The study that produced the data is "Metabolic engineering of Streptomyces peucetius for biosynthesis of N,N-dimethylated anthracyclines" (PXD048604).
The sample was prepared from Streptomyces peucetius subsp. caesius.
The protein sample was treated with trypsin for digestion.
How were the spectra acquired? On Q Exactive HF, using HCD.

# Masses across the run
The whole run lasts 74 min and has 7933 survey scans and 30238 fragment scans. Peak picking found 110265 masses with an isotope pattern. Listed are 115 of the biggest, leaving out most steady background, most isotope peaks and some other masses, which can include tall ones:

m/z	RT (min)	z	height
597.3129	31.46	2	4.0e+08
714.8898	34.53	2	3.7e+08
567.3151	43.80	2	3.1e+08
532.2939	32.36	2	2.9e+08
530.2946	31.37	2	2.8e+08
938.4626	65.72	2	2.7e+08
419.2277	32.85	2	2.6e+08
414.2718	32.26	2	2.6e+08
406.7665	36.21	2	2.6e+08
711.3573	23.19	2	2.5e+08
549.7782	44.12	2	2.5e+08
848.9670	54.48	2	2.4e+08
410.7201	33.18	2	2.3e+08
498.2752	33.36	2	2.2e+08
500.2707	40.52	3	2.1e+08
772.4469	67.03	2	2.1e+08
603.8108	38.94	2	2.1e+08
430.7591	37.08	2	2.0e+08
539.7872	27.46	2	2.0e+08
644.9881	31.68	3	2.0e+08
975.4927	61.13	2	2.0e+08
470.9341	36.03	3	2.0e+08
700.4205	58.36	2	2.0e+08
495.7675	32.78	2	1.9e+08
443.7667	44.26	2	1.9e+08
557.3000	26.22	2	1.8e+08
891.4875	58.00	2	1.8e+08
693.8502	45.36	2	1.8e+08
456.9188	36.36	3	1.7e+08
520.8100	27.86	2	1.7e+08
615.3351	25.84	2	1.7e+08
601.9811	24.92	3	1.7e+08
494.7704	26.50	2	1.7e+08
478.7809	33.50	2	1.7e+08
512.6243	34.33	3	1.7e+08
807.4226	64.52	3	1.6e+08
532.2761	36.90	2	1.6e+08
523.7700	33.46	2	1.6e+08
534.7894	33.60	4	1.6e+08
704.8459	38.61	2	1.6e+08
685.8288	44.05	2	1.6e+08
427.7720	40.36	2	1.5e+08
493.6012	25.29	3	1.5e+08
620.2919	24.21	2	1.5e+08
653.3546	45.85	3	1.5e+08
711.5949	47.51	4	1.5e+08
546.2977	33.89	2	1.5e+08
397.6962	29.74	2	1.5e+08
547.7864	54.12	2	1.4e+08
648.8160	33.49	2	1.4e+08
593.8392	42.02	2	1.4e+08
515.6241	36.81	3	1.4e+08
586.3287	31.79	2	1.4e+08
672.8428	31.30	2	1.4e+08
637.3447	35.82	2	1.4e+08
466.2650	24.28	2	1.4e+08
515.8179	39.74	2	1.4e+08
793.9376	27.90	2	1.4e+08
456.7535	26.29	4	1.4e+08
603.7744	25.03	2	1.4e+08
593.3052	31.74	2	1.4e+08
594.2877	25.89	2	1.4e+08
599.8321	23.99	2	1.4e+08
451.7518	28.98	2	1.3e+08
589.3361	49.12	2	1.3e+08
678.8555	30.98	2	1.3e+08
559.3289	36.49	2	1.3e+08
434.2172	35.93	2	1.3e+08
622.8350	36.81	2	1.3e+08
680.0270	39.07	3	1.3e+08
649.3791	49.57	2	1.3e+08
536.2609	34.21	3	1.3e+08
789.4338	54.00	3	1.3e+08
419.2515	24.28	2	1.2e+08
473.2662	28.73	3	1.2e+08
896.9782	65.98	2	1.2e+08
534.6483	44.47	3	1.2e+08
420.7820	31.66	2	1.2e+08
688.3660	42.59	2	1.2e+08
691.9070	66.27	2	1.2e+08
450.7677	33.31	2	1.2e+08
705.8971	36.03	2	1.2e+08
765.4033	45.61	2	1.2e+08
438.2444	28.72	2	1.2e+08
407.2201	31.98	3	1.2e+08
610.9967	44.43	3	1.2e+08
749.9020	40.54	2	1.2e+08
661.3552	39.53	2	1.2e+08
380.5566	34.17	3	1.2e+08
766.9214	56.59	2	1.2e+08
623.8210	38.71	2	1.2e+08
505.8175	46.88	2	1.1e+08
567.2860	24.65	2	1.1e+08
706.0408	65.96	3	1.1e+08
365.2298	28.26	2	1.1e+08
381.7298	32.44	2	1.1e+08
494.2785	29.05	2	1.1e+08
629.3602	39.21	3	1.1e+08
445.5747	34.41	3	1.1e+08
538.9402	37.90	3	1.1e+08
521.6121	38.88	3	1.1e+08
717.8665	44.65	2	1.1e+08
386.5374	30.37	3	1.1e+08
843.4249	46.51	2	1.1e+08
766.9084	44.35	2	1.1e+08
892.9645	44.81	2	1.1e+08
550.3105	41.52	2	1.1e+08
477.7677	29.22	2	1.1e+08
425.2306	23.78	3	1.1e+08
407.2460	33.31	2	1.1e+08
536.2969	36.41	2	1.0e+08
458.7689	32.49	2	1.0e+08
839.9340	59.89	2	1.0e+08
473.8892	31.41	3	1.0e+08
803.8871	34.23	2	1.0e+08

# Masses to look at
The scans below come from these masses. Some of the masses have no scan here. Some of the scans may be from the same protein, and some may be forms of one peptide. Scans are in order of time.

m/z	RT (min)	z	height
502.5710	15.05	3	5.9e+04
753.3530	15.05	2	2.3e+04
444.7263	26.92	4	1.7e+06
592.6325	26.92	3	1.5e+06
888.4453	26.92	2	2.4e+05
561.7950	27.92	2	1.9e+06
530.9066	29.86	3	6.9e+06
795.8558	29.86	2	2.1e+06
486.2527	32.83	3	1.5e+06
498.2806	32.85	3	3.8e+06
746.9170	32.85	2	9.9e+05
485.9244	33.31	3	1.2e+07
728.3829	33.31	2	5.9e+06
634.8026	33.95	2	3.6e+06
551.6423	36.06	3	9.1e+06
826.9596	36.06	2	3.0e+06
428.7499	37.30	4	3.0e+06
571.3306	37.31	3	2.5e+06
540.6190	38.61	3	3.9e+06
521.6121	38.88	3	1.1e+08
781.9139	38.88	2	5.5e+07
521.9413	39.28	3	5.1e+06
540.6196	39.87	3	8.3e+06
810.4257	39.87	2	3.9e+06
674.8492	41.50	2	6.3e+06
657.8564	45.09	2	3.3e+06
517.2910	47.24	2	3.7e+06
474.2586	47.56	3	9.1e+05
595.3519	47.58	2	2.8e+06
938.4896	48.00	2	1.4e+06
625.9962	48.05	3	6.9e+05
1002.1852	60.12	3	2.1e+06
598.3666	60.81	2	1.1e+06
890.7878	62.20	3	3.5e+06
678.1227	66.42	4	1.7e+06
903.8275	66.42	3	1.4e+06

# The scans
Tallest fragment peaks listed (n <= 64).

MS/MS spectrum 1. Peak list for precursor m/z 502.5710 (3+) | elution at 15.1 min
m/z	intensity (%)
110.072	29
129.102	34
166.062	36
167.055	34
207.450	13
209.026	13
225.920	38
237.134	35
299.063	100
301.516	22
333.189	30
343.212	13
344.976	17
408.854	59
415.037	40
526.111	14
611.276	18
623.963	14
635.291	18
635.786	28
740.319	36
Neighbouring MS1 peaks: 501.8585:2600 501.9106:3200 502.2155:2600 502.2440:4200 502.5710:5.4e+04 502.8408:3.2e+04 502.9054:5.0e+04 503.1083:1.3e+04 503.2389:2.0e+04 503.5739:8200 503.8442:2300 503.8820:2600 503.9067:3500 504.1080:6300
Peptide call: VHSQEGKEYDASR (confidence 90%)
Source protein: SDR family oxidoreductase (OGH68_25935, A0ABY6IEG0)
Annotation: y3 +ASR = 333.19 | y5 +YD = 611.28 | y6 +E = 740.32 | y11²⁺ = 635.29 | b2 +VH = 237.13 | immonium H = 110.07

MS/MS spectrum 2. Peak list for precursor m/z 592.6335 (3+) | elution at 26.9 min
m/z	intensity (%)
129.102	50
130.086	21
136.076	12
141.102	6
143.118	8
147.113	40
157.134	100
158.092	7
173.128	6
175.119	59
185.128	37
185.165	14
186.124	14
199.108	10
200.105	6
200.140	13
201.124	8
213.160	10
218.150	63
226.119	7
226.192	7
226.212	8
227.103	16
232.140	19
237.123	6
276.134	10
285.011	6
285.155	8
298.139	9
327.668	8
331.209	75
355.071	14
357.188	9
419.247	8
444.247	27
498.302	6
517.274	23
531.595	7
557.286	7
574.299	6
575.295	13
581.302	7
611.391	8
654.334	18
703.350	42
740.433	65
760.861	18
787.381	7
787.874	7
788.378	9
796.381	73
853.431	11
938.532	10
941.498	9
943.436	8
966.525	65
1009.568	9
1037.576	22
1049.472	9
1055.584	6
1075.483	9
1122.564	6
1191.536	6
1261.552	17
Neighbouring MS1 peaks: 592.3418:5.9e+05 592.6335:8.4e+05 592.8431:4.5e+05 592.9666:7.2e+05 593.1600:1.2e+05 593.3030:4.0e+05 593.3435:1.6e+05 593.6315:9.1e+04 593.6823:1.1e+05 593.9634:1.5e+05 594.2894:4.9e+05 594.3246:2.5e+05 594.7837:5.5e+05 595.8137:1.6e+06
Peptide call: ALADSLRHEEHAN(+0.98)GVR (confidence 98%)
Source protein: SDR family oxidoreductase (OGH68_25935, A0ABY6IEG0)
Annotation: y1 +R = 175.12 | y3 +GV = 331.21 | y5 +AN(+0.98) = 517.27 | y6 +H = 654.33 | y6²⁺ = 327.67 | y9 +HEE = 1049.47 | y12²⁺ +SLR = 703.35 | y13²⁺ +D = 760.86 | y14²⁺ +A = 796.38 | b2 +AL = 185.13 | b10 = 1122.56 | y1-NH3 = 158.09 | y14-H2O²⁺ = 787.38 | y14-NH3²⁺ = 787.87 | a2 = 157.13 | int(SL-CO) = 173.13 | int(SL) = 201.12 | y14-NH3²⁺ isotope = 788.38

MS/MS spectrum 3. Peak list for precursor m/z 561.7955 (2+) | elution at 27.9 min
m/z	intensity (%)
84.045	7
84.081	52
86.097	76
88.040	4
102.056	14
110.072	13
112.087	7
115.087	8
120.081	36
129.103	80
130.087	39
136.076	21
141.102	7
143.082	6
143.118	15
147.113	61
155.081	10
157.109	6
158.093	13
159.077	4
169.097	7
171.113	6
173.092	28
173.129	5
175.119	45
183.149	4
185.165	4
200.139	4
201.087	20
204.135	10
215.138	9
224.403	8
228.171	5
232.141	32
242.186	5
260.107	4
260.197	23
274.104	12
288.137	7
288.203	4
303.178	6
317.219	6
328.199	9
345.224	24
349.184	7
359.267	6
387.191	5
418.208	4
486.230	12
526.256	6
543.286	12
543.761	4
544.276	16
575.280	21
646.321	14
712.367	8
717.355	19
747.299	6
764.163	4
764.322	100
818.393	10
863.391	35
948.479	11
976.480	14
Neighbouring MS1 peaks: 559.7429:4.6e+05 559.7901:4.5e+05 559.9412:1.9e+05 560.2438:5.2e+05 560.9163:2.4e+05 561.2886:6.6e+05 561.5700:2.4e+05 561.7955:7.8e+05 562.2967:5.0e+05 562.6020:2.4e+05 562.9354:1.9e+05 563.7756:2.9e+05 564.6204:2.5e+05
Peptide call: RAEEYDVLK (confidence 99%)
Annotation: y1 +K = 147.11 | y2 +L = 260.20 | y3 +V = 359.27 | b4 = 486.23 | b6 +YD = 764.32 | b7 +V = 863.39 | b8 +L = 976.48 | y1-H2O = 129.10 | y1-NH3 = 130.09 | y2-H2O = 242.19 | b6-NH3 = 747.30 | a8 = 948.48 | immonium E-H2O = 84.05 | immonium K-NH3 = 84.08 | immonium L/I = 86.10 | immonium D = 88.04 | immonium E = 102.06 | immonium R-NH3 = 112.09 | immonium Y = 136.08

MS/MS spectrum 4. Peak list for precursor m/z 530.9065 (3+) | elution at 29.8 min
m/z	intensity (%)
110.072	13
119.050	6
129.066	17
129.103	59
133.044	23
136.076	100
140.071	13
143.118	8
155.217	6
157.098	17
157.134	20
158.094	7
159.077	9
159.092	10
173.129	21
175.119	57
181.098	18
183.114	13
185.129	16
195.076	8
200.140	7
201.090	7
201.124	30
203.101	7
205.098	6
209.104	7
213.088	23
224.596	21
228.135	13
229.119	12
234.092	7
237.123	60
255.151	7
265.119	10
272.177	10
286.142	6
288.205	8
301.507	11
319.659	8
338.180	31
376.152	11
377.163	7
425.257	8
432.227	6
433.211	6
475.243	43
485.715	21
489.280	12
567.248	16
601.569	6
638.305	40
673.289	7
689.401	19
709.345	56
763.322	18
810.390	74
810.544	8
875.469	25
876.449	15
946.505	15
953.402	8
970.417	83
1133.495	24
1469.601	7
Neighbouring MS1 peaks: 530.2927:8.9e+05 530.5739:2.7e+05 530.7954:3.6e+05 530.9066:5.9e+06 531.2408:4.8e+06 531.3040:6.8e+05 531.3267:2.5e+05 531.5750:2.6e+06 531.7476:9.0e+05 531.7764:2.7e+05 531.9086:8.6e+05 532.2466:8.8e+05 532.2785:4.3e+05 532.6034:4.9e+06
Peptide call: AGVETYC(+57.02)TAYHYR (confidence 99%)
Annotation: y1 +R = 175.12 | y2 +Y = 338.18 | y3 +H = 475.24 | y4 +Y = 638.31 | y4²⁺ = 319.66 | y5 +A = 709.35 | y6 +T = 810.39 | y7 +C(+57.02) = 970.42 | y7²⁺ = 485.72 | y8 +Y = 1133.50 | y8²⁺ = 567.25 | b2 +AG = 129.07 | b3 +V = 228.14 | b9 = 953.40 | y1-NH3 = 158.09 | y10-H2O²⁺ = 673.29 | b7-H2O = 763.32 | a3 = 200.14 | int(GV-CO) = 129.10 | int(GV) = 157.10 | int(VE-CO) = 201.12 | int(VE) = 229.12 | int(TY-CO) = 237.12 | int(TY) = 265.12 | int(GVE) = 286.14 | immonium H = 110.07 | immonium C(cam) = 133.04 | immonium Y = 136.08

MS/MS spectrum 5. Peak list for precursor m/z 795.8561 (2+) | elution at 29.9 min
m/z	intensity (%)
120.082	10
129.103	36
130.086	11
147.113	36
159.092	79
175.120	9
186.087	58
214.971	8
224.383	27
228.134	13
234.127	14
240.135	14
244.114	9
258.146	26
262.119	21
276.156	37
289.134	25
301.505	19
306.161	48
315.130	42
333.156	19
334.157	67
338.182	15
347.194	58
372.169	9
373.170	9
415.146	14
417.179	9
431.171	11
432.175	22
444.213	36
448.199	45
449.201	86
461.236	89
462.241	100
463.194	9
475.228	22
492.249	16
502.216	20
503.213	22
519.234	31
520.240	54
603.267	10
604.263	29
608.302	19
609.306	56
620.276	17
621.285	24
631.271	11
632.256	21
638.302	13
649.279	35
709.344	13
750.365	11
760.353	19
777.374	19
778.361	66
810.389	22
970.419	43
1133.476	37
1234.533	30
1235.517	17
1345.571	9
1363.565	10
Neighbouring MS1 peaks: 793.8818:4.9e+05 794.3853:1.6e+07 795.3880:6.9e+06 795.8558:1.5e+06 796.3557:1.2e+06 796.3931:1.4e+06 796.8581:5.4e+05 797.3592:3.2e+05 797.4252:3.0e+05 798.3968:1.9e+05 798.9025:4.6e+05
Same neutral mass as scan 4, in a different charge state and at about the same time. Recurring here: scan 4's b3, y1, y2, y4, y5, y6, y7 and y8.
Peptide call: AGVETYC(+57.02)TAYHYR (confidence 90%)
Annotation: y1 +R = 175.12 | y2 +Y = 338.18 | y4 +YH = 638.30 | y5 +A = 709.34 | y6 +T = 810.39 | y7 +C(+57.02) = 970.42 | y8 +Y = 1133.48 | y9 +T = 1234.53 | y10 +E = 1363.57 | b3 +AGV = 228.13 | b6 +ETY = 621.29 | y10-H2O = 1345.57 | b6-H2O = 603.27 | b11-H2O = 1235.52

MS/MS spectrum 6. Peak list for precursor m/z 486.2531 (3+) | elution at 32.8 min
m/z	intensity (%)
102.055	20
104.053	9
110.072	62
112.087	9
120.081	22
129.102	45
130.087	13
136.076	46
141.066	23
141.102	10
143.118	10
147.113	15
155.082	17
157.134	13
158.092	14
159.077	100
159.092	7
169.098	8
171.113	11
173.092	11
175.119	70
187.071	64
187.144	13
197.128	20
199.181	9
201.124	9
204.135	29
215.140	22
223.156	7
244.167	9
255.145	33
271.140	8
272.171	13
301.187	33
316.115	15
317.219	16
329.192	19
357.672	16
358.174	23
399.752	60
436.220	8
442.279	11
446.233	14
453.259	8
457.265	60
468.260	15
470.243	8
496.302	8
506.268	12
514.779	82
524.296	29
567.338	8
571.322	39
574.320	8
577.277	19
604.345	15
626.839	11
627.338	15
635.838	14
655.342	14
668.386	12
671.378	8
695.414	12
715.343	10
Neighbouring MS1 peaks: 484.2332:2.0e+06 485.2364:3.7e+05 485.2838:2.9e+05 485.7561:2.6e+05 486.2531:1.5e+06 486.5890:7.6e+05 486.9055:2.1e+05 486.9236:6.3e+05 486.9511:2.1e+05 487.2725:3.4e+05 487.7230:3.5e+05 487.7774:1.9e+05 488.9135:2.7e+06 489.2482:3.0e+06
Peptide call: DAEIN(+0.98)DLTVRPGR (confidence 99%)
Source protein: SDR family oxidoreductase (OGH68_25935, A0ABY6IEG0)
Annotation: y1 +R = 175.12 | y3 +PG = 329.19 | y7²⁺ = 399.75 | y8²⁺ +D = 457.27 | y9²⁺ +N(+0.98) = 514.78 | y10²⁺ +I = 571.32 | y11²⁺ +E = 635.84 | b2 +DA = 187.07 | b3 +E = 316.12 | y1-NH3 = 158.09 | y5-NH3 = 567.34 | y6-NH3 = 668.39 | y9-NH3²⁺ = 506.27 | y11-H2O²⁺ = 626.84 | a2 = 159.08 | int(PG) = 155.08 | int(LT-CO) = 187.14 | int(LT-H2O) = 197.13 | int(TV) = 201.12 | int(LT) = 215.14 | immonium E = 102.06 | immonium R-NH3 = 112.09 | y11-H2O²⁺ isotope = 627.34

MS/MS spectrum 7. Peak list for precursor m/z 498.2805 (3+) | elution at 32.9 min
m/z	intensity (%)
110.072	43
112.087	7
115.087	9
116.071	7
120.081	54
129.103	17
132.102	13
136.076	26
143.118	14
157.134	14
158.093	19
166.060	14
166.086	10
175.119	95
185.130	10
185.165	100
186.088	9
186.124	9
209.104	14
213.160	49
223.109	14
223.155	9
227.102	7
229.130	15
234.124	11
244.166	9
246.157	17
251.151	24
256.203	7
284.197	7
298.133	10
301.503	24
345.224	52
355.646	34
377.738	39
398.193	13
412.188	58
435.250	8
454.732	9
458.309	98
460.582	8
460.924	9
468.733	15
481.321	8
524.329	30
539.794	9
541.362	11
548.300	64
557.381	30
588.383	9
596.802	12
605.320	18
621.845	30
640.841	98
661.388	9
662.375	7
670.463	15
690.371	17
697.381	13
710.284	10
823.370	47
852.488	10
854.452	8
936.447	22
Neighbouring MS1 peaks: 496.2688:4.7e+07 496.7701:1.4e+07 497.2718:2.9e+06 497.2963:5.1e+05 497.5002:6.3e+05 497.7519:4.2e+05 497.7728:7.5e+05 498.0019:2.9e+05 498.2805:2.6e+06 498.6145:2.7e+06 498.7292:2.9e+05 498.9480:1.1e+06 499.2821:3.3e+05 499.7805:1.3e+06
Peptide call: LHERGDDLVLVAR (confidence 99%)
Source protein: SDR family oxidoreductase (OGH68_25935, A0ABY6IEG0)
Annotation: y1 +R = 175.12 | y2 +A = 246.16 | y3 +V = 345.22 | y4 +L = 458.31 | y5 +V = 557.38 | y6 +L = 670.46 | y11²⁺ = 621.85 | y12²⁺ +H = 690.37 | y12³⁺ = 460.58 | b2 +LH = 251.15 | b7 = 823.37 | b7²⁺ = 412.19 | b8 +L = 936.45 | b8²⁺ = 468.73 | y1-NH3 = 158.09 | y2-NH3 = 229.13 | a2 = 223.16 | int(LV-CO) = 185.17 | int(LV) = 213.16 | int(LVA) = 284.20 | immonium H = 110.07 | immonium R-NH3 = 112.09

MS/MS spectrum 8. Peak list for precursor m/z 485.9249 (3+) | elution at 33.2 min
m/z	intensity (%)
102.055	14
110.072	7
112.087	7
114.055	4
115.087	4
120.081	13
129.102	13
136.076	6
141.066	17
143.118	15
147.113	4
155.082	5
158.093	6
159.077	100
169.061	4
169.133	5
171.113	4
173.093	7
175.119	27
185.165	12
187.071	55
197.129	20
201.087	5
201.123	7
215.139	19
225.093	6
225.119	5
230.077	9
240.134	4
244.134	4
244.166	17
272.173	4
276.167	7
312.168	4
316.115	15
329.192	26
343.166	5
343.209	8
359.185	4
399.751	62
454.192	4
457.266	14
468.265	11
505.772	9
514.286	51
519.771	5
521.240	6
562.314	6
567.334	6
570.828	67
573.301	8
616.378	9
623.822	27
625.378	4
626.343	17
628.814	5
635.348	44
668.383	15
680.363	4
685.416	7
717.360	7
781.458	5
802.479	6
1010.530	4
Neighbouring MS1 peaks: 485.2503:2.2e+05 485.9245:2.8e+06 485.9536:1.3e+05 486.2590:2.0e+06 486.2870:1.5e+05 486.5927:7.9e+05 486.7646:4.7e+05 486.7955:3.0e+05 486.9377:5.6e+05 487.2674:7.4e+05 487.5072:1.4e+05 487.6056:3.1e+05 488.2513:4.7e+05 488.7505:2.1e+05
Against scan 6, this peptide measures about 0.98 Da lighter. The peaks in common include scan 6's b2, b3, y1, y3, y7²⁺ and y8²⁺. Moved by the same mass, divided by the ion's charge: that scan's y9²⁺ to 514.29, y10²⁺ to 570.83, y11²⁺ to 635.35.
Peptide call: DAEINDLTVRPGR (confidence 99%)
Source protein: SDR family oxidoreductase (OGH68_25935, A0ABY6IEG0)
Annotation: y1 +R = 175.12 | y3 +PG = 329.19 | y6 +TVR = 685.42 | y6²⁺ = 343.21 | y7²⁺ +L = 399.75 | y8²⁺ +D = 457.27 | y9²⁺ +N = 514.29 | y10²⁺ +I = 570.83 | y11²⁺ +E = 635.35 | b2 +DA = 187.07 | b3 +E = 316.12 | y1-NH3 = 158.09 | y3-NH3 = 312.17 | y4-NH3 = 468.27 | y5-NH3 = 567.33 | y6-NH3 = 668.38 | y9-NH3 = 1010.53 | y9-NH3²⁺ = 505.77 | y10-NH3²⁺ = 562.31 | y11-H2O²⁺ = 626.34 | b2-H2O = 169.06 | a2 = 159.08 | int(PG) = 155.08 | int(AE-CO) = 173.09 | int(LT-H2O) = 197.13 | int(AE) = 201.09 | int(TV) = 201.12 | int(LT) = 215.14 | int(ND) = 230.08 | immonium E = 102.06 | immonium R-NH3 = 112.09

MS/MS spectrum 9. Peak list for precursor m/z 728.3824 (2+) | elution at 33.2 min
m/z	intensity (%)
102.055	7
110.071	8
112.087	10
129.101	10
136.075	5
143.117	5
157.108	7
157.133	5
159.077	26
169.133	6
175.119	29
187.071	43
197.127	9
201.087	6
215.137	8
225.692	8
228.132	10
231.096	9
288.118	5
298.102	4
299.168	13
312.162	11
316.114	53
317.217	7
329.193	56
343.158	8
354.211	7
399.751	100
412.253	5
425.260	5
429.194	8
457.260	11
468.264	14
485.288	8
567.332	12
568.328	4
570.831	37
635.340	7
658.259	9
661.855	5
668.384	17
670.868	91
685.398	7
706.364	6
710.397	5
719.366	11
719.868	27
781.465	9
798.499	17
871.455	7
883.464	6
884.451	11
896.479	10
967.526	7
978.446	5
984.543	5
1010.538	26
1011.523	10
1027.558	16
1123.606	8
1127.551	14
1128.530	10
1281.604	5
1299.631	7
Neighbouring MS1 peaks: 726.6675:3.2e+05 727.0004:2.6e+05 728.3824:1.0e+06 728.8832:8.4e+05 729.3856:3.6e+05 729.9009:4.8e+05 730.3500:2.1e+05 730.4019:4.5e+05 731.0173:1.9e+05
Same neutral mass as scan 8, at another charge and at about the same time. Shared peaks include scan 8's b2, b3, y1, y3, y7²⁺, y8²⁺, y10²⁺ and y11²⁺.
Peptide call: DAEINDLTVRPGR (confidence 99%)
Source protein: SDR family oxidoreductase (OGH68_25935, A0ABY6IEG0)
Annotation: y1 +R = 175.12 | y3 +PG = 329.19 | y4 +R = 485.29 | y6 +TV = 685.40 | y7 +L = 798.50 | y7²⁺ = 399.75 | y8²⁺ +D = 457.26 | y9 +N = 1027.56 | y10²⁺ +I = 570.83 | y11²⁺ +E = 635.34 | y12²⁺ +A = 670.87 | b2 +DA = 187.07 | b3 +E = 316.11 | b4 +I = 429.19 | b6 +ND = 658.26 | b10 = 1127.55 | y1-H2O = 157.11 | y3-NH3 = 312.16 | y4-NH3 = 468.26 | y5-NH3 = 567.33 | y6-NH3 = 668.38 | y7-NH3 = 781.47 | y8-NH3 = 896.48 | y9-NH3 = 1010.54 | y10-NH3 = 1123.61 | y12-H2O²⁺ = 661.86 | b3-H2O = 298.10 | a2 = 159.08 | a3 = 288.12 | precursor-H2O²⁺ = 719.37 | precursor-NH3²⁺ = 719.87 | int(LT-H2O) = 197.13 | int(AE) = 201.09 | int(LT) = 215.14 | int(IN) = 228.13 | int(IND) = 343.16 | immonium E = 102.06 | immonium R-NH3 = 112.09

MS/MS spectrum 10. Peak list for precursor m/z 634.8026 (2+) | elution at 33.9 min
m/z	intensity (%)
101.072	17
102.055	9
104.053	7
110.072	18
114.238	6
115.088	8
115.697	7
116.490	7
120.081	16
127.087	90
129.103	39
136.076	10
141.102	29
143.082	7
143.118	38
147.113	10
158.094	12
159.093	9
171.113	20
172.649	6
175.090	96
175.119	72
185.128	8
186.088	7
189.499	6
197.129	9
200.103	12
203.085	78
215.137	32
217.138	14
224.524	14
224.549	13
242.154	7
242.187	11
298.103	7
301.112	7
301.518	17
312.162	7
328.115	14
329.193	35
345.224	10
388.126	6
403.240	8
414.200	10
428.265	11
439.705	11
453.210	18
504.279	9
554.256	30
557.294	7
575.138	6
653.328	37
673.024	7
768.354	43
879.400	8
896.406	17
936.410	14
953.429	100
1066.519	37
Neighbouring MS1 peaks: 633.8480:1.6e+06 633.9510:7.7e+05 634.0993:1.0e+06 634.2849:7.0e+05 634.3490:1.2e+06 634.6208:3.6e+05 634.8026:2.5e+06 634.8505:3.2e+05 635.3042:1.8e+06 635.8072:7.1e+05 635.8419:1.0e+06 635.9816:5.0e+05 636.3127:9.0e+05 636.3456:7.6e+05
Peptide call: AMLGQDVTYDR (confidence 99%)
Source protein: FAD-dependent oxidoreductase (OGH68_11210, A0ABY6I7N7)
Annotation: y1 +R = 175.12 | y3 +YD = 453.21 | y4 +T = 554.26 | y5 +V = 653.33 | y6 +D = 768.35 | y7 +Q = 896.41 | y8 +G = 953.43 | y9 +L = 1066.52 | b2 +AM = 203.09 | y1-NH3 = 158.09 | y7-H2O²⁺ = 439.71 | y8-NH3 = 936.41 | a2 = 175.09 | int(LG-CO) = 143.12 | int(LG) = 171.11 | int(GQ) = 186.09 | int(GQD) = 301.11 | int(LGQD) = 414.20 | immonium Q = 101.07 | immonium M = 104.05 | immonium Y = 136.08

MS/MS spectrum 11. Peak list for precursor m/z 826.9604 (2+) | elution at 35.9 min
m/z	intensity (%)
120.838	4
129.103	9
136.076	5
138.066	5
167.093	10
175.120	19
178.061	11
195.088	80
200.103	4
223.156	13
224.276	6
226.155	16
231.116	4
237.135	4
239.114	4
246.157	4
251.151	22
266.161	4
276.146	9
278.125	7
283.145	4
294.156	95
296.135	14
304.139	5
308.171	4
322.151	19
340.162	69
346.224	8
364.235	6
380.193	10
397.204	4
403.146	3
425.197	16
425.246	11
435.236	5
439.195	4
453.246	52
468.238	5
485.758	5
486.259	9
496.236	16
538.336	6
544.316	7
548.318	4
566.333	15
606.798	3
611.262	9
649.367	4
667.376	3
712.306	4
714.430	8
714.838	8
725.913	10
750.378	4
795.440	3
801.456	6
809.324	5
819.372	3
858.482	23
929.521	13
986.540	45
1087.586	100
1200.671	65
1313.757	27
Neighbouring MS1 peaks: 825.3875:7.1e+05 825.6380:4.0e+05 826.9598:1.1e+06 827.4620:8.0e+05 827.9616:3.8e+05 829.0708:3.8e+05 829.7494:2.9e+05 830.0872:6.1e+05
Peptide call: TTHLITGAGSGIGAAVAR (confidence 99%)
Source protein: SDR family oxidoreductase (OGH68_25935, A0ABY6IEG0)
Annotation: y1 +R = 175.12 | y2 +A = 246.16 | y6 = 544.32 | y8 +GI = 714.43 | y9 +S = 801.46 | y10 +G = 858.48 | y11 +A = 929.52 | y12 +G = 986.54 | y13 +T = 1087.59 | y14 +I = 1200.67 | y15 +L = 1313.76 | y16²⁺ +H = 725.91 | b3 +TTH = 340.16 | b4 +L = 453.25 | b5 +I = 566.33 | b6 +T = 667.38 | b8 +GA = 795.44 | b3-H2O = 322.15 | b4-H2O = 435.24 | b5-H2O = 548.32 | b6-H2O = 649.37 | a5 = 538.34 | int(GAA) = 200.10 | int(HL-CO) = 223.16 | int(TH) = 239.11 | int(HL) = 251.15 | int(HLI) = 364.24

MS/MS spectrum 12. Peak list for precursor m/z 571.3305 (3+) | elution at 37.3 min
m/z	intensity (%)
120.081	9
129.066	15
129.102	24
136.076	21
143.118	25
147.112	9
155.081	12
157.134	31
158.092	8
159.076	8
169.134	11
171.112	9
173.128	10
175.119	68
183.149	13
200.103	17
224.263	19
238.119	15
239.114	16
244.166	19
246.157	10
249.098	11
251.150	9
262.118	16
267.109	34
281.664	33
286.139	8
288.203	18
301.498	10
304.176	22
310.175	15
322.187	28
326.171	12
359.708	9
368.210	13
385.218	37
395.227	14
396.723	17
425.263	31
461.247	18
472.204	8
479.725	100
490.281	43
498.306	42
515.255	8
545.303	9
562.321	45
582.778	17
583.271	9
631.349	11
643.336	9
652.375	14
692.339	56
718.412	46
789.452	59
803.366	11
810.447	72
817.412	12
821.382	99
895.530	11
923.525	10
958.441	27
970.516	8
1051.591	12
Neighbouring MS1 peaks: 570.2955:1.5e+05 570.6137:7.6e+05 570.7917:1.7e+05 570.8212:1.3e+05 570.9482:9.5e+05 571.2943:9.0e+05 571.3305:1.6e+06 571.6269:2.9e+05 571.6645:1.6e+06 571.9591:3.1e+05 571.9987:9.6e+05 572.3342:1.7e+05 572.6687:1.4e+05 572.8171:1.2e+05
Peptide call: RLDIPGTGLAGVHHLR (confidence 99%)
Source protein: FAD-dependent oxidoreductase (OGH68_11210, A0ABY6I7N7)
Annotation: y1 +R = 175.12 | y2 +L = 288.20 | y3 +H = 425.26 | y4 +H = 562.32 | y4²⁺ = 281.66 | y6 +GV = 718.41 | y6²⁺ = 359.71 | y7 +A = 789.45 | y7²⁺ = 395.23 | b3 +RLD = 385.22 | b4 +I = 498.31 | b6 +PG = 652.38 | b8 +TG = 810.45 | b9 +L = 923.53 | b11 +AG = 1051.59 | y1-NH3 = 158.09 | b7-H2O²⁺ = 368.21 | b8-H2O²⁺ = 396.72 | int(DIP) = 326.17

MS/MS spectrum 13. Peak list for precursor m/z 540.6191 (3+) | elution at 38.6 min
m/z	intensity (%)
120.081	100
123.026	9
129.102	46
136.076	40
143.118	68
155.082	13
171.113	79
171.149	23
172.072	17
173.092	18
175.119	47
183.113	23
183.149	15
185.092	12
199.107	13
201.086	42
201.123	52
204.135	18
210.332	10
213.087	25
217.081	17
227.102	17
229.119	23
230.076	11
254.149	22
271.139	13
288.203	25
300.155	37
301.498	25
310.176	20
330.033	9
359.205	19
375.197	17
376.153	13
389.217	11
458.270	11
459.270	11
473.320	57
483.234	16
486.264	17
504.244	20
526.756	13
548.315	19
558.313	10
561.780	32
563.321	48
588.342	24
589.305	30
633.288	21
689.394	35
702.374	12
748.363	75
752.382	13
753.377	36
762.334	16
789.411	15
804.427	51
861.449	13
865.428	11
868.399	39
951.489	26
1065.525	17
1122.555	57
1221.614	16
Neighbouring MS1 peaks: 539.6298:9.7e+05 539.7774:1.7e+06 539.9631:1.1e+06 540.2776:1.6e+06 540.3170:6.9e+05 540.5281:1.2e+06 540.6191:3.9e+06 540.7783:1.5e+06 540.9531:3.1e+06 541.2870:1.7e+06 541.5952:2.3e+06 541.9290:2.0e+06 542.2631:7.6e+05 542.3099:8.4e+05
Peptide call: not identified

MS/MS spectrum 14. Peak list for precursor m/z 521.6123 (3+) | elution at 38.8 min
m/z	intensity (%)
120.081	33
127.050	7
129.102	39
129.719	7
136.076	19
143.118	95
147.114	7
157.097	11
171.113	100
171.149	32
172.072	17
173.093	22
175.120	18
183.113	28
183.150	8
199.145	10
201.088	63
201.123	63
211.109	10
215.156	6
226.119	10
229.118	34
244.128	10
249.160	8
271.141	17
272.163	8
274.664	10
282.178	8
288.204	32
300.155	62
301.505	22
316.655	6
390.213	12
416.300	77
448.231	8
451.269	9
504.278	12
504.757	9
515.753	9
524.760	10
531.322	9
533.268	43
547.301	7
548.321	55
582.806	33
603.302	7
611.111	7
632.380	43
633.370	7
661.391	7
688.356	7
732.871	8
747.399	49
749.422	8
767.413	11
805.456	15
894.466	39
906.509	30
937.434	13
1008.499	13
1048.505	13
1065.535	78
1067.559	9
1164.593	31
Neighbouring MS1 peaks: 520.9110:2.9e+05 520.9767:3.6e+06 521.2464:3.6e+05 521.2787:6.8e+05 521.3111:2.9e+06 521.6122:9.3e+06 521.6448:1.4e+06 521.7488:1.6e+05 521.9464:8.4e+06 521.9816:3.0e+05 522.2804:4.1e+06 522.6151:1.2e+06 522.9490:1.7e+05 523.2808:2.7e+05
Peptide call: VAEVVGNFDTDLRK (confidence 99%)
Annotation: y1 +K = 147.11 | y3 +LR = 416.30 | y4 +D = 531.32 | y5 +T = 632.38 | y6 +D = 747.40 | y7 +F = 894.47 | y8 +N = 1008.50 | y8²⁺ = 504.76 | y9 +G = 1065.54 | y9²⁺ = 533.27 | y10 +V = 1164.59 | y10²⁺ = 582.81 | b2 +VA = 171.11 | b3 +E = 300.16 | y1-H2O = 129.10 | y9-NH3 = 1048.51 | y9-NH3²⁺ = 524.76 | y12-NH3²⁺ = 688.36 | a2 = 143.12 | a3 = 272.16 | int(VG) = 157.10 | int(VV-CO) = 171.15 | int(GN) = 172.07 | int(AE-CO) = 173.09 | int(VV) = 199.15 | int(AE) = 201.09 | int(EV-CO) = 201.12 | int(EV-H2O) = 211.11 | int(EV) = 229.12 | int(VGN) = 271.14 | immonium F = 120.08
Probably mixed in: KAVDKITGSLPLYR, charge 3, m/z 520.98; its peaks: y1 = 175.12 | y3 = 451.27 | y4 = 548.32 | y7 = 805.46 | y8 = 906.51

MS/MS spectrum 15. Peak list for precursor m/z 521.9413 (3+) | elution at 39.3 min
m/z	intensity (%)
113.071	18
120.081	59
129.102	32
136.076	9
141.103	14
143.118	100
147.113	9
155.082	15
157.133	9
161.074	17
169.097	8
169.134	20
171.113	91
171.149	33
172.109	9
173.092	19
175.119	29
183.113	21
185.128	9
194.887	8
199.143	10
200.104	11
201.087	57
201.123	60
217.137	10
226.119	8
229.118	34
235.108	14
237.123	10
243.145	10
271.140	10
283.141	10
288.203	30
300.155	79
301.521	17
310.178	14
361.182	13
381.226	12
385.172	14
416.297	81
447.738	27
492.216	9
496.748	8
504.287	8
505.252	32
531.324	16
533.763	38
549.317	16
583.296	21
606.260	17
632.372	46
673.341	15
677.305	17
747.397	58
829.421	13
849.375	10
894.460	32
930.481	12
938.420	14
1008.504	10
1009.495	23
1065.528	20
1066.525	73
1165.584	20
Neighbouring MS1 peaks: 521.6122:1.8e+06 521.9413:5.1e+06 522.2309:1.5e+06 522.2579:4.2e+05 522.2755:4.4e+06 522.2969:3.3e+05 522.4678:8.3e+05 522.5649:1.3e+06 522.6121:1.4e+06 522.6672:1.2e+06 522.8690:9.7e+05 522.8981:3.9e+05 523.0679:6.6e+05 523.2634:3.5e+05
Compared with scan 14, this peptide measures about 0.99 Da heavier. Shared peaks include scan 14's b2, b3, y1, y3, y4, y5, y6 and y7. Moved by the same mass, divided by the ion's charge: scan 14's y8 to 1009.50, y8²⁺ to 505.25, y9 to 1066.53, y9²⁺ to 533.76, y10 to 1165.58.
Peptide call: VAEVVGN(+0.98)FDTDLRK (confidence 99%)
Annotation: y1 +K = 147.11 | y3 +LR = 416.30 | y4 +D = 531.32 | y5 +T = 632.37 | y6 +D = 747.40 | y7 +F = 894.46 | y7²⁺ = 447.74 | y8 +N(+0.98) = 1009.50 | y8²⁺ = 505.25 | y9 +G = 1066.53 | y9²⁺ = 533.76 | y10 +V = 1165.58 | y10²⁺ = 583.30 | b2 +VA = 171.11 | b3 +E = 300.16 | y1-H2O = 129.10 | a2 = 143.12 | int(VV-CO) = 171.15 | int(AE-CO) = 173.09 | int(VV) = 199.14 | int(AE) = 201.09 | int(EV-CO) = 201.12 | int(EV) = 229.12 | immonium F = 120.08

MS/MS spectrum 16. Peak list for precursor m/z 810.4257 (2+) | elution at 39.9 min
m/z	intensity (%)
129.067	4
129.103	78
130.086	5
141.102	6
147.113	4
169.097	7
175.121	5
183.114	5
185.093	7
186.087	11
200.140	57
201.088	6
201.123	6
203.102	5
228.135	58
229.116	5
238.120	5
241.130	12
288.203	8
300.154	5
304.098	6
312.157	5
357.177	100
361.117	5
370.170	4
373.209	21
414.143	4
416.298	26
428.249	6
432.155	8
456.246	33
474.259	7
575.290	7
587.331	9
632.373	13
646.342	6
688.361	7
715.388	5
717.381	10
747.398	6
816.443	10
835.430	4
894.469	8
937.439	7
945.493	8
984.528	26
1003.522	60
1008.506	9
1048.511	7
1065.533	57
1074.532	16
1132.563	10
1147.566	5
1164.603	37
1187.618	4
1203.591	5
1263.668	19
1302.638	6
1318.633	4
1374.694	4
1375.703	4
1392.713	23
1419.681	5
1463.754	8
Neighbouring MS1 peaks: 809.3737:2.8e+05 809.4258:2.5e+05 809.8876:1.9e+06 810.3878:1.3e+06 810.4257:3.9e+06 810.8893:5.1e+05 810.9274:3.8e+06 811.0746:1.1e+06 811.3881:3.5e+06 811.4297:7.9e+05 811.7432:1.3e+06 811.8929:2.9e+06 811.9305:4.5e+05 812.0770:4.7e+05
Against scan 14, this peptide measures about 57.02 Da heavier. Shared peaks include scan 14's y1, y3, y5, y6, y7, y8, y9 and y10. Moved by the same mass: scan 14's b2 to 228.14, b3 to 357.18.
Peptide call: (+57.02)-VAEVVGNFDTDLRK (confidence 85%)
Annotation: y1 +K = 147.11 | y3 +LR = 416.30 | y5 +TD = 632.37 | y6 +D = 747.40 | y7 +F = 894.47 | y8 +N = 1008.51 | y9 +G = 1065.53 | y10 +V = 1164.60 | y11 +V = 1263.67 | y12 +E = 1392.71 | y13 +A = 1463.75 | b2 +(+57.02)-VA = 228.14 | b3 +E = 357.18 | b4 +V = 456.25 | y1-NH3 = 130.09 | y9-NH3 = 1048.51 | y10-NH3 = 1147.57 | y12-H2O = 1374.69 | a1 = 129.10 | a2 = 200.14 | a4 = 428.25 | int(AE) = 201.09 | int(AEV) = 300.15 | y12-H2O isotope = 1375.70

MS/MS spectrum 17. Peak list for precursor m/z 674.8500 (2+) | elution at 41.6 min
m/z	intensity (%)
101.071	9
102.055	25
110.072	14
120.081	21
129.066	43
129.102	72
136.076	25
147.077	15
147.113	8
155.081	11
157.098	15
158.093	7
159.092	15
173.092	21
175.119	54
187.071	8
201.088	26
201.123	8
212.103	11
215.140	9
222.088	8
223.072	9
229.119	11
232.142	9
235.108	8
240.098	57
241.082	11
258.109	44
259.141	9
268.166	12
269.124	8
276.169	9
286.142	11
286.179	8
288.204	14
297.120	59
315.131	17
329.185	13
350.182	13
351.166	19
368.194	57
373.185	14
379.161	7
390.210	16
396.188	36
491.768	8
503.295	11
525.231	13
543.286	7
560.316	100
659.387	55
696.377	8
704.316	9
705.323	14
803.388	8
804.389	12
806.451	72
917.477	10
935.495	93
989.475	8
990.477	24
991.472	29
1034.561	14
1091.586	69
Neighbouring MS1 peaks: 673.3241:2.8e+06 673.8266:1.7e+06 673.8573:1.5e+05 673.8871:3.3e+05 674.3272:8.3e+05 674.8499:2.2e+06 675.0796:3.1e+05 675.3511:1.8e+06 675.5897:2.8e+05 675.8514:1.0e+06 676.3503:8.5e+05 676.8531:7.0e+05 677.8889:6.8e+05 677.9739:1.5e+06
Peptide call: EQGVEFVGINTR (confidence 99%)
Annotation: y1 +R = 175.12 | y2 +T = 276.17 | y3 +N = 390.21 | y4 +I = 503.30 | y5 +G = 560.32 | y6 +V = 659.39 | y7 +F = 806.45 | y8 +E = 935.50 | y9 +V = 1034.56 | y10 +G = 1091.59 | b2 +EQ = 258.11 | b3 +G = 315.13 | y1-NH3 = 158.09 | y2-NH3 = 259.14 | y3-NH3 = 373.19 | y5-NH3 = 543.29 | y8-H2O = 917.48 | b2-H2O = 240.10 | b2-NH3 = 241.08 | b3-H2O = 297.12 | b4-H2O = 396.19 | b5-H2O = 525.23 | a1 = 102.06 | int(GV-CO) = 129.10 | int(GV) = 157.10 | int(VE-CO) = 201.12 | int(VE) = 229.12 | int(GVE) = 286.14 | int(INT) = 329.19 | immonium Q = 101.07 | immonium F = 120.08

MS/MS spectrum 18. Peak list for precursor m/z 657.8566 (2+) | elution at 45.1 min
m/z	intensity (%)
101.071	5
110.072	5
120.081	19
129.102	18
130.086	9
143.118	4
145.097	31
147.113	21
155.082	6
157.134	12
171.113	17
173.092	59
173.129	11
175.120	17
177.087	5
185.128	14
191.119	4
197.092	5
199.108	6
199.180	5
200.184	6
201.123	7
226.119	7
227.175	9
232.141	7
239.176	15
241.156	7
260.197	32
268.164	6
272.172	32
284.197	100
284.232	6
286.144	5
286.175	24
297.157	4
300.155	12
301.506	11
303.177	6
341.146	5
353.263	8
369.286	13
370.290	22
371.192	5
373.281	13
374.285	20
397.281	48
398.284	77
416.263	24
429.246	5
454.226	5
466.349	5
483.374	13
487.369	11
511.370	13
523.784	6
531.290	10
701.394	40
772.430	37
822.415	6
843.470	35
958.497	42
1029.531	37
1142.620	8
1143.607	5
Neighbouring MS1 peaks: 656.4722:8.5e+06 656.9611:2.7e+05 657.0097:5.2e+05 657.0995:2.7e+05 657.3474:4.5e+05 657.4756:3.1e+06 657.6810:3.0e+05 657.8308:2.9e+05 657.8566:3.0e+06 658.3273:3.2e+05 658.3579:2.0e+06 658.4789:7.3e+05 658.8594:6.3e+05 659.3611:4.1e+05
Peptide call: TALADAAGLDLAGR (confidence 99%)
Source protein: FAD-dependent oxidoreductase (OGH68_11210, A0ABY6I7N7)
Annotation: y1 +R = 175.12 | y2 +G = 232.14 | y3 +A = 303.18 | y4 +L = 416.26 | y5 +D = 531.29 | y7 +GL = 701.39 | y8 +A = 772.43 | y9 +A = 843.47 | y10 +D = 958.50 | y11 +A = 1029.53 | y12 +L = 1142.62 | b2 +TA = 173.09 | b3 +L = 286.18 | b2-H2O = 155.08 | b3-H2O = 268.16 | b5-H2O = 454.23 | a2 = 145.10 | int(LAD) = 300.16 | int(ALAD) = 371.19

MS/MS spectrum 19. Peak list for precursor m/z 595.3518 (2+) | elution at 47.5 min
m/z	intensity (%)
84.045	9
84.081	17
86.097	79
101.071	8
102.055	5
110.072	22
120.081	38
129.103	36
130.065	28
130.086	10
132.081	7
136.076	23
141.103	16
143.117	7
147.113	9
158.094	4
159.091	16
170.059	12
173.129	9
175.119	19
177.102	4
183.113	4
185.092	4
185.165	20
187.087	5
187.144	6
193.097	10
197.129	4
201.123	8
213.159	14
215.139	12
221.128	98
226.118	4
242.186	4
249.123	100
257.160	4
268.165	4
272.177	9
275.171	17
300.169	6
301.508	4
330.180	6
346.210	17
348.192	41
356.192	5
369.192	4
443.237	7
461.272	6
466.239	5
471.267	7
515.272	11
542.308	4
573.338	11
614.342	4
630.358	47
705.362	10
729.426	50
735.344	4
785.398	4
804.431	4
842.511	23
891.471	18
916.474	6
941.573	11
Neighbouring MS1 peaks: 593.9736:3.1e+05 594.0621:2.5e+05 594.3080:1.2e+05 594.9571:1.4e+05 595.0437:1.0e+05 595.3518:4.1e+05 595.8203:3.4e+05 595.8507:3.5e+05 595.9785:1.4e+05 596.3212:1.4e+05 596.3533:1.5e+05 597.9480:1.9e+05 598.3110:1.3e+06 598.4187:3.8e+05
Peptide call: TFVIVGGGLAGAK (confidence 99%)
Source protein: FAD-dependent oxidoreductase (OGH68_11210, A0ABY6I7N7)
Annotation: y1 +K = 147.11 | y3 +GA = 275.17 | y4 +A = 346.21 | y7 +GGL = 573.34 | y8 +G = 630.36 | y9 +V = 729.43 | y10 +I = 842.51 | y11 +V = 941.57 | b2 +TF = 249.12 | b3 +V = 348.19 | b4 +I = 461.27 | y1-H2O = 129.10 | y1-NH3 = 130.09 | y2-NH3 = 201.12 | y3-H2O = 257.16 | b3-H2O = 330.18 | a2 = 221.13 | int(VI-CO) = 185.17 | int(VI) = 213.16 | immonium K-NH3 = 84.08 | immonium L/I = 86.10 | immonium F = 120.08

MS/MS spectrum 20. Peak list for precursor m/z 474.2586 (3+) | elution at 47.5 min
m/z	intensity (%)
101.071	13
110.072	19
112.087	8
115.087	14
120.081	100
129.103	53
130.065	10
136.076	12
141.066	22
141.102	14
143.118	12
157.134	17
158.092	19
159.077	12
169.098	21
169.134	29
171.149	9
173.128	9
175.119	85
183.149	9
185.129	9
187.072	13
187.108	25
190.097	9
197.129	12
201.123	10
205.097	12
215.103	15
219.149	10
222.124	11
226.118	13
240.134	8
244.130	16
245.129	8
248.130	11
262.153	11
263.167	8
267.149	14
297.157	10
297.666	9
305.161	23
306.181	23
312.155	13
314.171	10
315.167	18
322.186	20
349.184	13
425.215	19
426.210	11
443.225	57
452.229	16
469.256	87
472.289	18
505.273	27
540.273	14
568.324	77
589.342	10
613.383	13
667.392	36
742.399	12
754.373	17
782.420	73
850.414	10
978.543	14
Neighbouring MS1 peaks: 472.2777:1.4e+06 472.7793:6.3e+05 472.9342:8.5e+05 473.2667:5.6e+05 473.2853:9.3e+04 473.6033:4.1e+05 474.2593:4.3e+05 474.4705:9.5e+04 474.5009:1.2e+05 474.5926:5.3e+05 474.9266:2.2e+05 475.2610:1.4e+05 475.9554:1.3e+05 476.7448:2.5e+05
Peptide call: unassigned

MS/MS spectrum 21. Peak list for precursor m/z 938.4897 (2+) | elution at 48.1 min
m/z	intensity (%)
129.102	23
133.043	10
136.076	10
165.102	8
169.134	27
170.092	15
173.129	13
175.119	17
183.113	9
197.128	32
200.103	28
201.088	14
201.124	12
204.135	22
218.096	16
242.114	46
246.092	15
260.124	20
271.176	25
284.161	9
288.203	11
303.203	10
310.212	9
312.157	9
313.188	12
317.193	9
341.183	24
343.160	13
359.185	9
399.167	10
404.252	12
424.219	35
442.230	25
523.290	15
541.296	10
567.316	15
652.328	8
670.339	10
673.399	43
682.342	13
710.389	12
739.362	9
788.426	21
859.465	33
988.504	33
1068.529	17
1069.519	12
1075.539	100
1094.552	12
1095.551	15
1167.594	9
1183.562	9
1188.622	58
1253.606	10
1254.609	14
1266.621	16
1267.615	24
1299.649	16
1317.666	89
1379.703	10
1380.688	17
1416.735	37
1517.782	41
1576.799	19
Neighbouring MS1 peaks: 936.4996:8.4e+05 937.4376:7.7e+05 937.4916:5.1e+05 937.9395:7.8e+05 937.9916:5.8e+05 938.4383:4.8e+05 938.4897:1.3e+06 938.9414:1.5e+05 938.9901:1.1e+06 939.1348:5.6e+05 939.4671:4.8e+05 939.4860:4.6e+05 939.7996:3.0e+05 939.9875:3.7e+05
Peptide call: TGTVTVELSEADTAALAAR (confidence 99%)
Annotation: y1 +R = 175.12 | y3 +AA = 317.19 | y7 = 673.40 | y8 +D = 788.43 | y9 +A = 859.47 | y10 +E = 988.50 | y11 +S = 1075.54 | y12 +L = 1188.62 | y13 +E = 1317.67 | y14 +V = 1416.74 | y15 +T = 1517.78 | b3 +TGT = 260.12 | y13-H2O = 1299.65 | b3-H2O = 242.11 | b4-H2O = 341.18 | b5-H2O = 442.23 | b6-H2O = 541.30 | b7-H2O = 670.34 | int(TV-CO) = 173.13 | int(TV-H2O) = 183.11 | int(EA) = 201.09 | int(TV) = 201.12

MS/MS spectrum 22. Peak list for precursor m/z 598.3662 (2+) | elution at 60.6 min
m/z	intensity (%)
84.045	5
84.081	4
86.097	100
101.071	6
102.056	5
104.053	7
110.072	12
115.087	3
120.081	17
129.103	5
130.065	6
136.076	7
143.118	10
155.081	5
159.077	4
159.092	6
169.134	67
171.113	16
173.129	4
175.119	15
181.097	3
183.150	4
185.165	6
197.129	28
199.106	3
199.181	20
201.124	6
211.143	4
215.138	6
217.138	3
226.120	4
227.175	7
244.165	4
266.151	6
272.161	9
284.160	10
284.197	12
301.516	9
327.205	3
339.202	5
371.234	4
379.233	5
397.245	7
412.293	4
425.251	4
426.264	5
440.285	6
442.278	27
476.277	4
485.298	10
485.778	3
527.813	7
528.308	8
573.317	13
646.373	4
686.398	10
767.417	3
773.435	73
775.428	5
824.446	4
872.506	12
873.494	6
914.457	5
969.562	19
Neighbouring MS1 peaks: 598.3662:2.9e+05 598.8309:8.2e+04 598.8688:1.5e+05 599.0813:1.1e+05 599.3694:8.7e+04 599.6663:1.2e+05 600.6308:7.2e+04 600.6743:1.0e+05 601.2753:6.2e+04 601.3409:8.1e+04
Peptide call: LIPVSLMPLGR (confidence 99%)
Source protein: YccF domain-containing protein (OGH68_21480, A0ABY6I9T7)
Annotation: y1 +R = 175.12 | y4 +PLG = 442.28 | y5 +M = 573.32 | y6 +L = 686.40 | y7 +S = 773.44 | y8 +V = 872.51 | y9 +P = 969.56 | b2 +LI = 227.18 | y4-NH3 = 425.25 | y9-H2O²⁺ = 476.28 | a2 = 199.18 | int(LG-CO) = 143.12 | int(PV-CO) = 169.13 | int(LG) = 171.11 | int(SL-CO) = 173.13 | int(IP-CO) = 183.15 | int(PV) = 197.13 | int(SL) = 201.12 | int(IP) = 211.14 | int(PVS-H2O) = 266.15 | int(PVS) = 284.16 | int(IPVS) = 397.25 | immonium L/I = 86.10 | immonium M = 104.05

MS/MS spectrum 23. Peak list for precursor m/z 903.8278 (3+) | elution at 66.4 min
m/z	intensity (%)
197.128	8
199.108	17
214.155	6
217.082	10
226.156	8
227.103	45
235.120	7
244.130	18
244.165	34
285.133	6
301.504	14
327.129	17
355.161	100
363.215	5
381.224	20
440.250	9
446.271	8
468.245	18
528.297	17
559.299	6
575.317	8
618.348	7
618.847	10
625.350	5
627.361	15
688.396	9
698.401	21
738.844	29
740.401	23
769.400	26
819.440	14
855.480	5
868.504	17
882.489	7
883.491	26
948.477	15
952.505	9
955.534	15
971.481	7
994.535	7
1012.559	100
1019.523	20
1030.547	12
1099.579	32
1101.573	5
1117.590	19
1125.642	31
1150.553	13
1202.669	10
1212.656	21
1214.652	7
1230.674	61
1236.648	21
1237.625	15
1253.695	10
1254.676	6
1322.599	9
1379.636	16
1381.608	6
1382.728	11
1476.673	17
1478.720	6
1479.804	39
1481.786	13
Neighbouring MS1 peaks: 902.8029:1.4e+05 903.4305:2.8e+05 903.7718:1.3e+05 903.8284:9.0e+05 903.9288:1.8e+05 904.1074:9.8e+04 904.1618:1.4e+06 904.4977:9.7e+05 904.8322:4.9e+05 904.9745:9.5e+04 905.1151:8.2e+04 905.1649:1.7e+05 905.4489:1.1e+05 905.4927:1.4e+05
Peptide call: KLGNELDLFSIPEQIGSGLAVFHPK (confidence 99%)
Annotation: y2 +PK = 244.17 | y3 +H = 381.22 | y4 +F = 528.30 | y5 +V = 627.36 | y6 +A = 698.40 | y8 +GL = 868.50 | y9 +S = 955.53 | y10 +G = 1012.56 | y11 +I = 1125.64 | y12 +Q = 1253.70 | y13 +E = 1382.73 | y14 +P = 1479.80 | y14²⁺ = 740.40 | b8 = 883.49 | b9 +F = 1030.55 | b10 +S = 1117.59 | b10²⁺ = 559.30 | b11 +I = 1230.67 | y2-H2O = 226.16 | y3-H2O = 363.22 | y10-H2O = 994.54 | y12-H2O²⁺ = 618.35 | y12-NH3²⁺ = 618.85 | y19-NH3²⁺ = 1019.52 | b10-H2O = 1099.58 | b11-H2O = 1212.66 | int(PE-CO) = 199.11 | int(PE) = 227.10 | int(HP) = 235.12 | int(FH) = 285.13 | int(PEQ) = 355.16 | int(IPEQ) = 468.25

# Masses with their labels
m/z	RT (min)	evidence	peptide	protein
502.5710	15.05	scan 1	VHSQEGKEYDASR	SDR family oxidoreductase (A0ABY6IEG0)
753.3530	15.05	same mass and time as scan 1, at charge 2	VHSQEGKEYDASR	SDR family oxidoreductase (A0ABY6IEG0)
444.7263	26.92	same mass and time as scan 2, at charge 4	ALADSLRHEEHAN(+0.98)GVR	SDR family oxidoreductase (A0ABY6IEG0)
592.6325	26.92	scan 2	ALADSLRHEEHAN(+0.98)GVR	SDR family oxidoreductase (A0ABY6IEG0)
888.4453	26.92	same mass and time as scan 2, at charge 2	ALADSLRHEEHAN(+0.98)GVR	SDR family oxidoreductase (A0ABY6IEG0)
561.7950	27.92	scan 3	RAEEYDVLK	-
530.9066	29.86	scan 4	AGVETYC(+57.02)TAYHYR	-
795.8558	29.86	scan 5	AGVETYC(+57.02)TAYHYR	-
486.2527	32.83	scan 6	DAEIN(+0.98)DLTVRPGR	SDR family oxidoreductase (A0ABY6IEG0)
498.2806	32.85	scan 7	LHERGDDLVLVAR	SDR family oxidoreductase (A0ABY6IEG0)
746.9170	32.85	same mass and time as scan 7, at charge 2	LHERGDDLVLVAR	SDR family oxidoreductase (A0ABY6IEG0)
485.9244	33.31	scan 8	DAEINDLTVRPGR	SDR family oxidoreductase (A0ABY6IEG0)
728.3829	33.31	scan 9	DAEINDLTVRPGR	SDR family oxidoreductase (A0ABY6IEG0)
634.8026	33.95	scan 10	AMLGQDVTYDR	FAD-dependent oxidoreductase (A0ABY6I7N7)
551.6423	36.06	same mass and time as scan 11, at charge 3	TTHLITGAGSGIGAAVAR	SDR family oxidoreductase (A0ABY6IEG0)
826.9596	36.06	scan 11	TTHLITGAGSGIGAAVAR	SDR family oxidoreductase (A0ABY6IEG0)
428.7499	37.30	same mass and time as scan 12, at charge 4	RLDIPGTGLAGVHHLR	FAD-dependent oxidoreductase (A0ABY6I7N7)
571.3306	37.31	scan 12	RLDIPGTGLAGVHHLR	FAD-dependent oxidoreductase (A0ABY6I7N7)
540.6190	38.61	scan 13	unlabelled	-
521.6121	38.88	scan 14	VAEVVGNFDTDLRK	-
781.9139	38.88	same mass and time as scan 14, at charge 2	VAEVVGNFDTDLRK	-
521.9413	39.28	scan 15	VAEVVGN(+0.98)FDTDLRK	-
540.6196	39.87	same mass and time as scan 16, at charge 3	(+57.02)-VAEVVGNFDTDLRK	-
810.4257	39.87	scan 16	(+57.02)-VAEVVGNFDTDLRK	-
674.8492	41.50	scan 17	EQGVEFVGINTR	-
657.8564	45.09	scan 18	TALADAAGLDLAGR	FAD-dependent oxidoreductase (A0ABY6I7N7)
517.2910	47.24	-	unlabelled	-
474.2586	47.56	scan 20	unlabelled	-
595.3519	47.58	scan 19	TFVIVGGGLAGAK	FAD-dependent oxidoreductase (A0ABY6I7N7)
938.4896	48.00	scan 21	TGTVTVELSEADTAALAAR	-
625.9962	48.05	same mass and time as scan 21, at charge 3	TGTVTVELSEADTAALAAR	-
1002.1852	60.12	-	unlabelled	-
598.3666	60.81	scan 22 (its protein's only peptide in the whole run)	LIPVSLMPLGR	YccF domain-containing protein (A0ABY6I9T7) (rests on one peptide)
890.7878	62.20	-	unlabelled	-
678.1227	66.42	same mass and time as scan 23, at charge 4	KLGNELDLFSIPEQIGSGLAVFHPK	-
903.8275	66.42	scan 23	KLGNELDLFSIPEQIGSGLAVFHPK	-

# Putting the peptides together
- Scans 1, 2, 6, 7, 8, 9 and 11: 5 peptides of SDR family oxidoreductase (OGH68_25935, A0ABY6IEG0). These scans cover residues 2-19, 21-33, 153-168, 185-197 and 217-229 of its 229 residues.
- Scans 10, 12, 18 and 19: 4 peptides of FAD-dependent oxidoreductase (OGH68_11210, A0ABY6I7N7). These scans cover residues 7-19, 117-132, 252-265 and 320-330 of its 426 residues.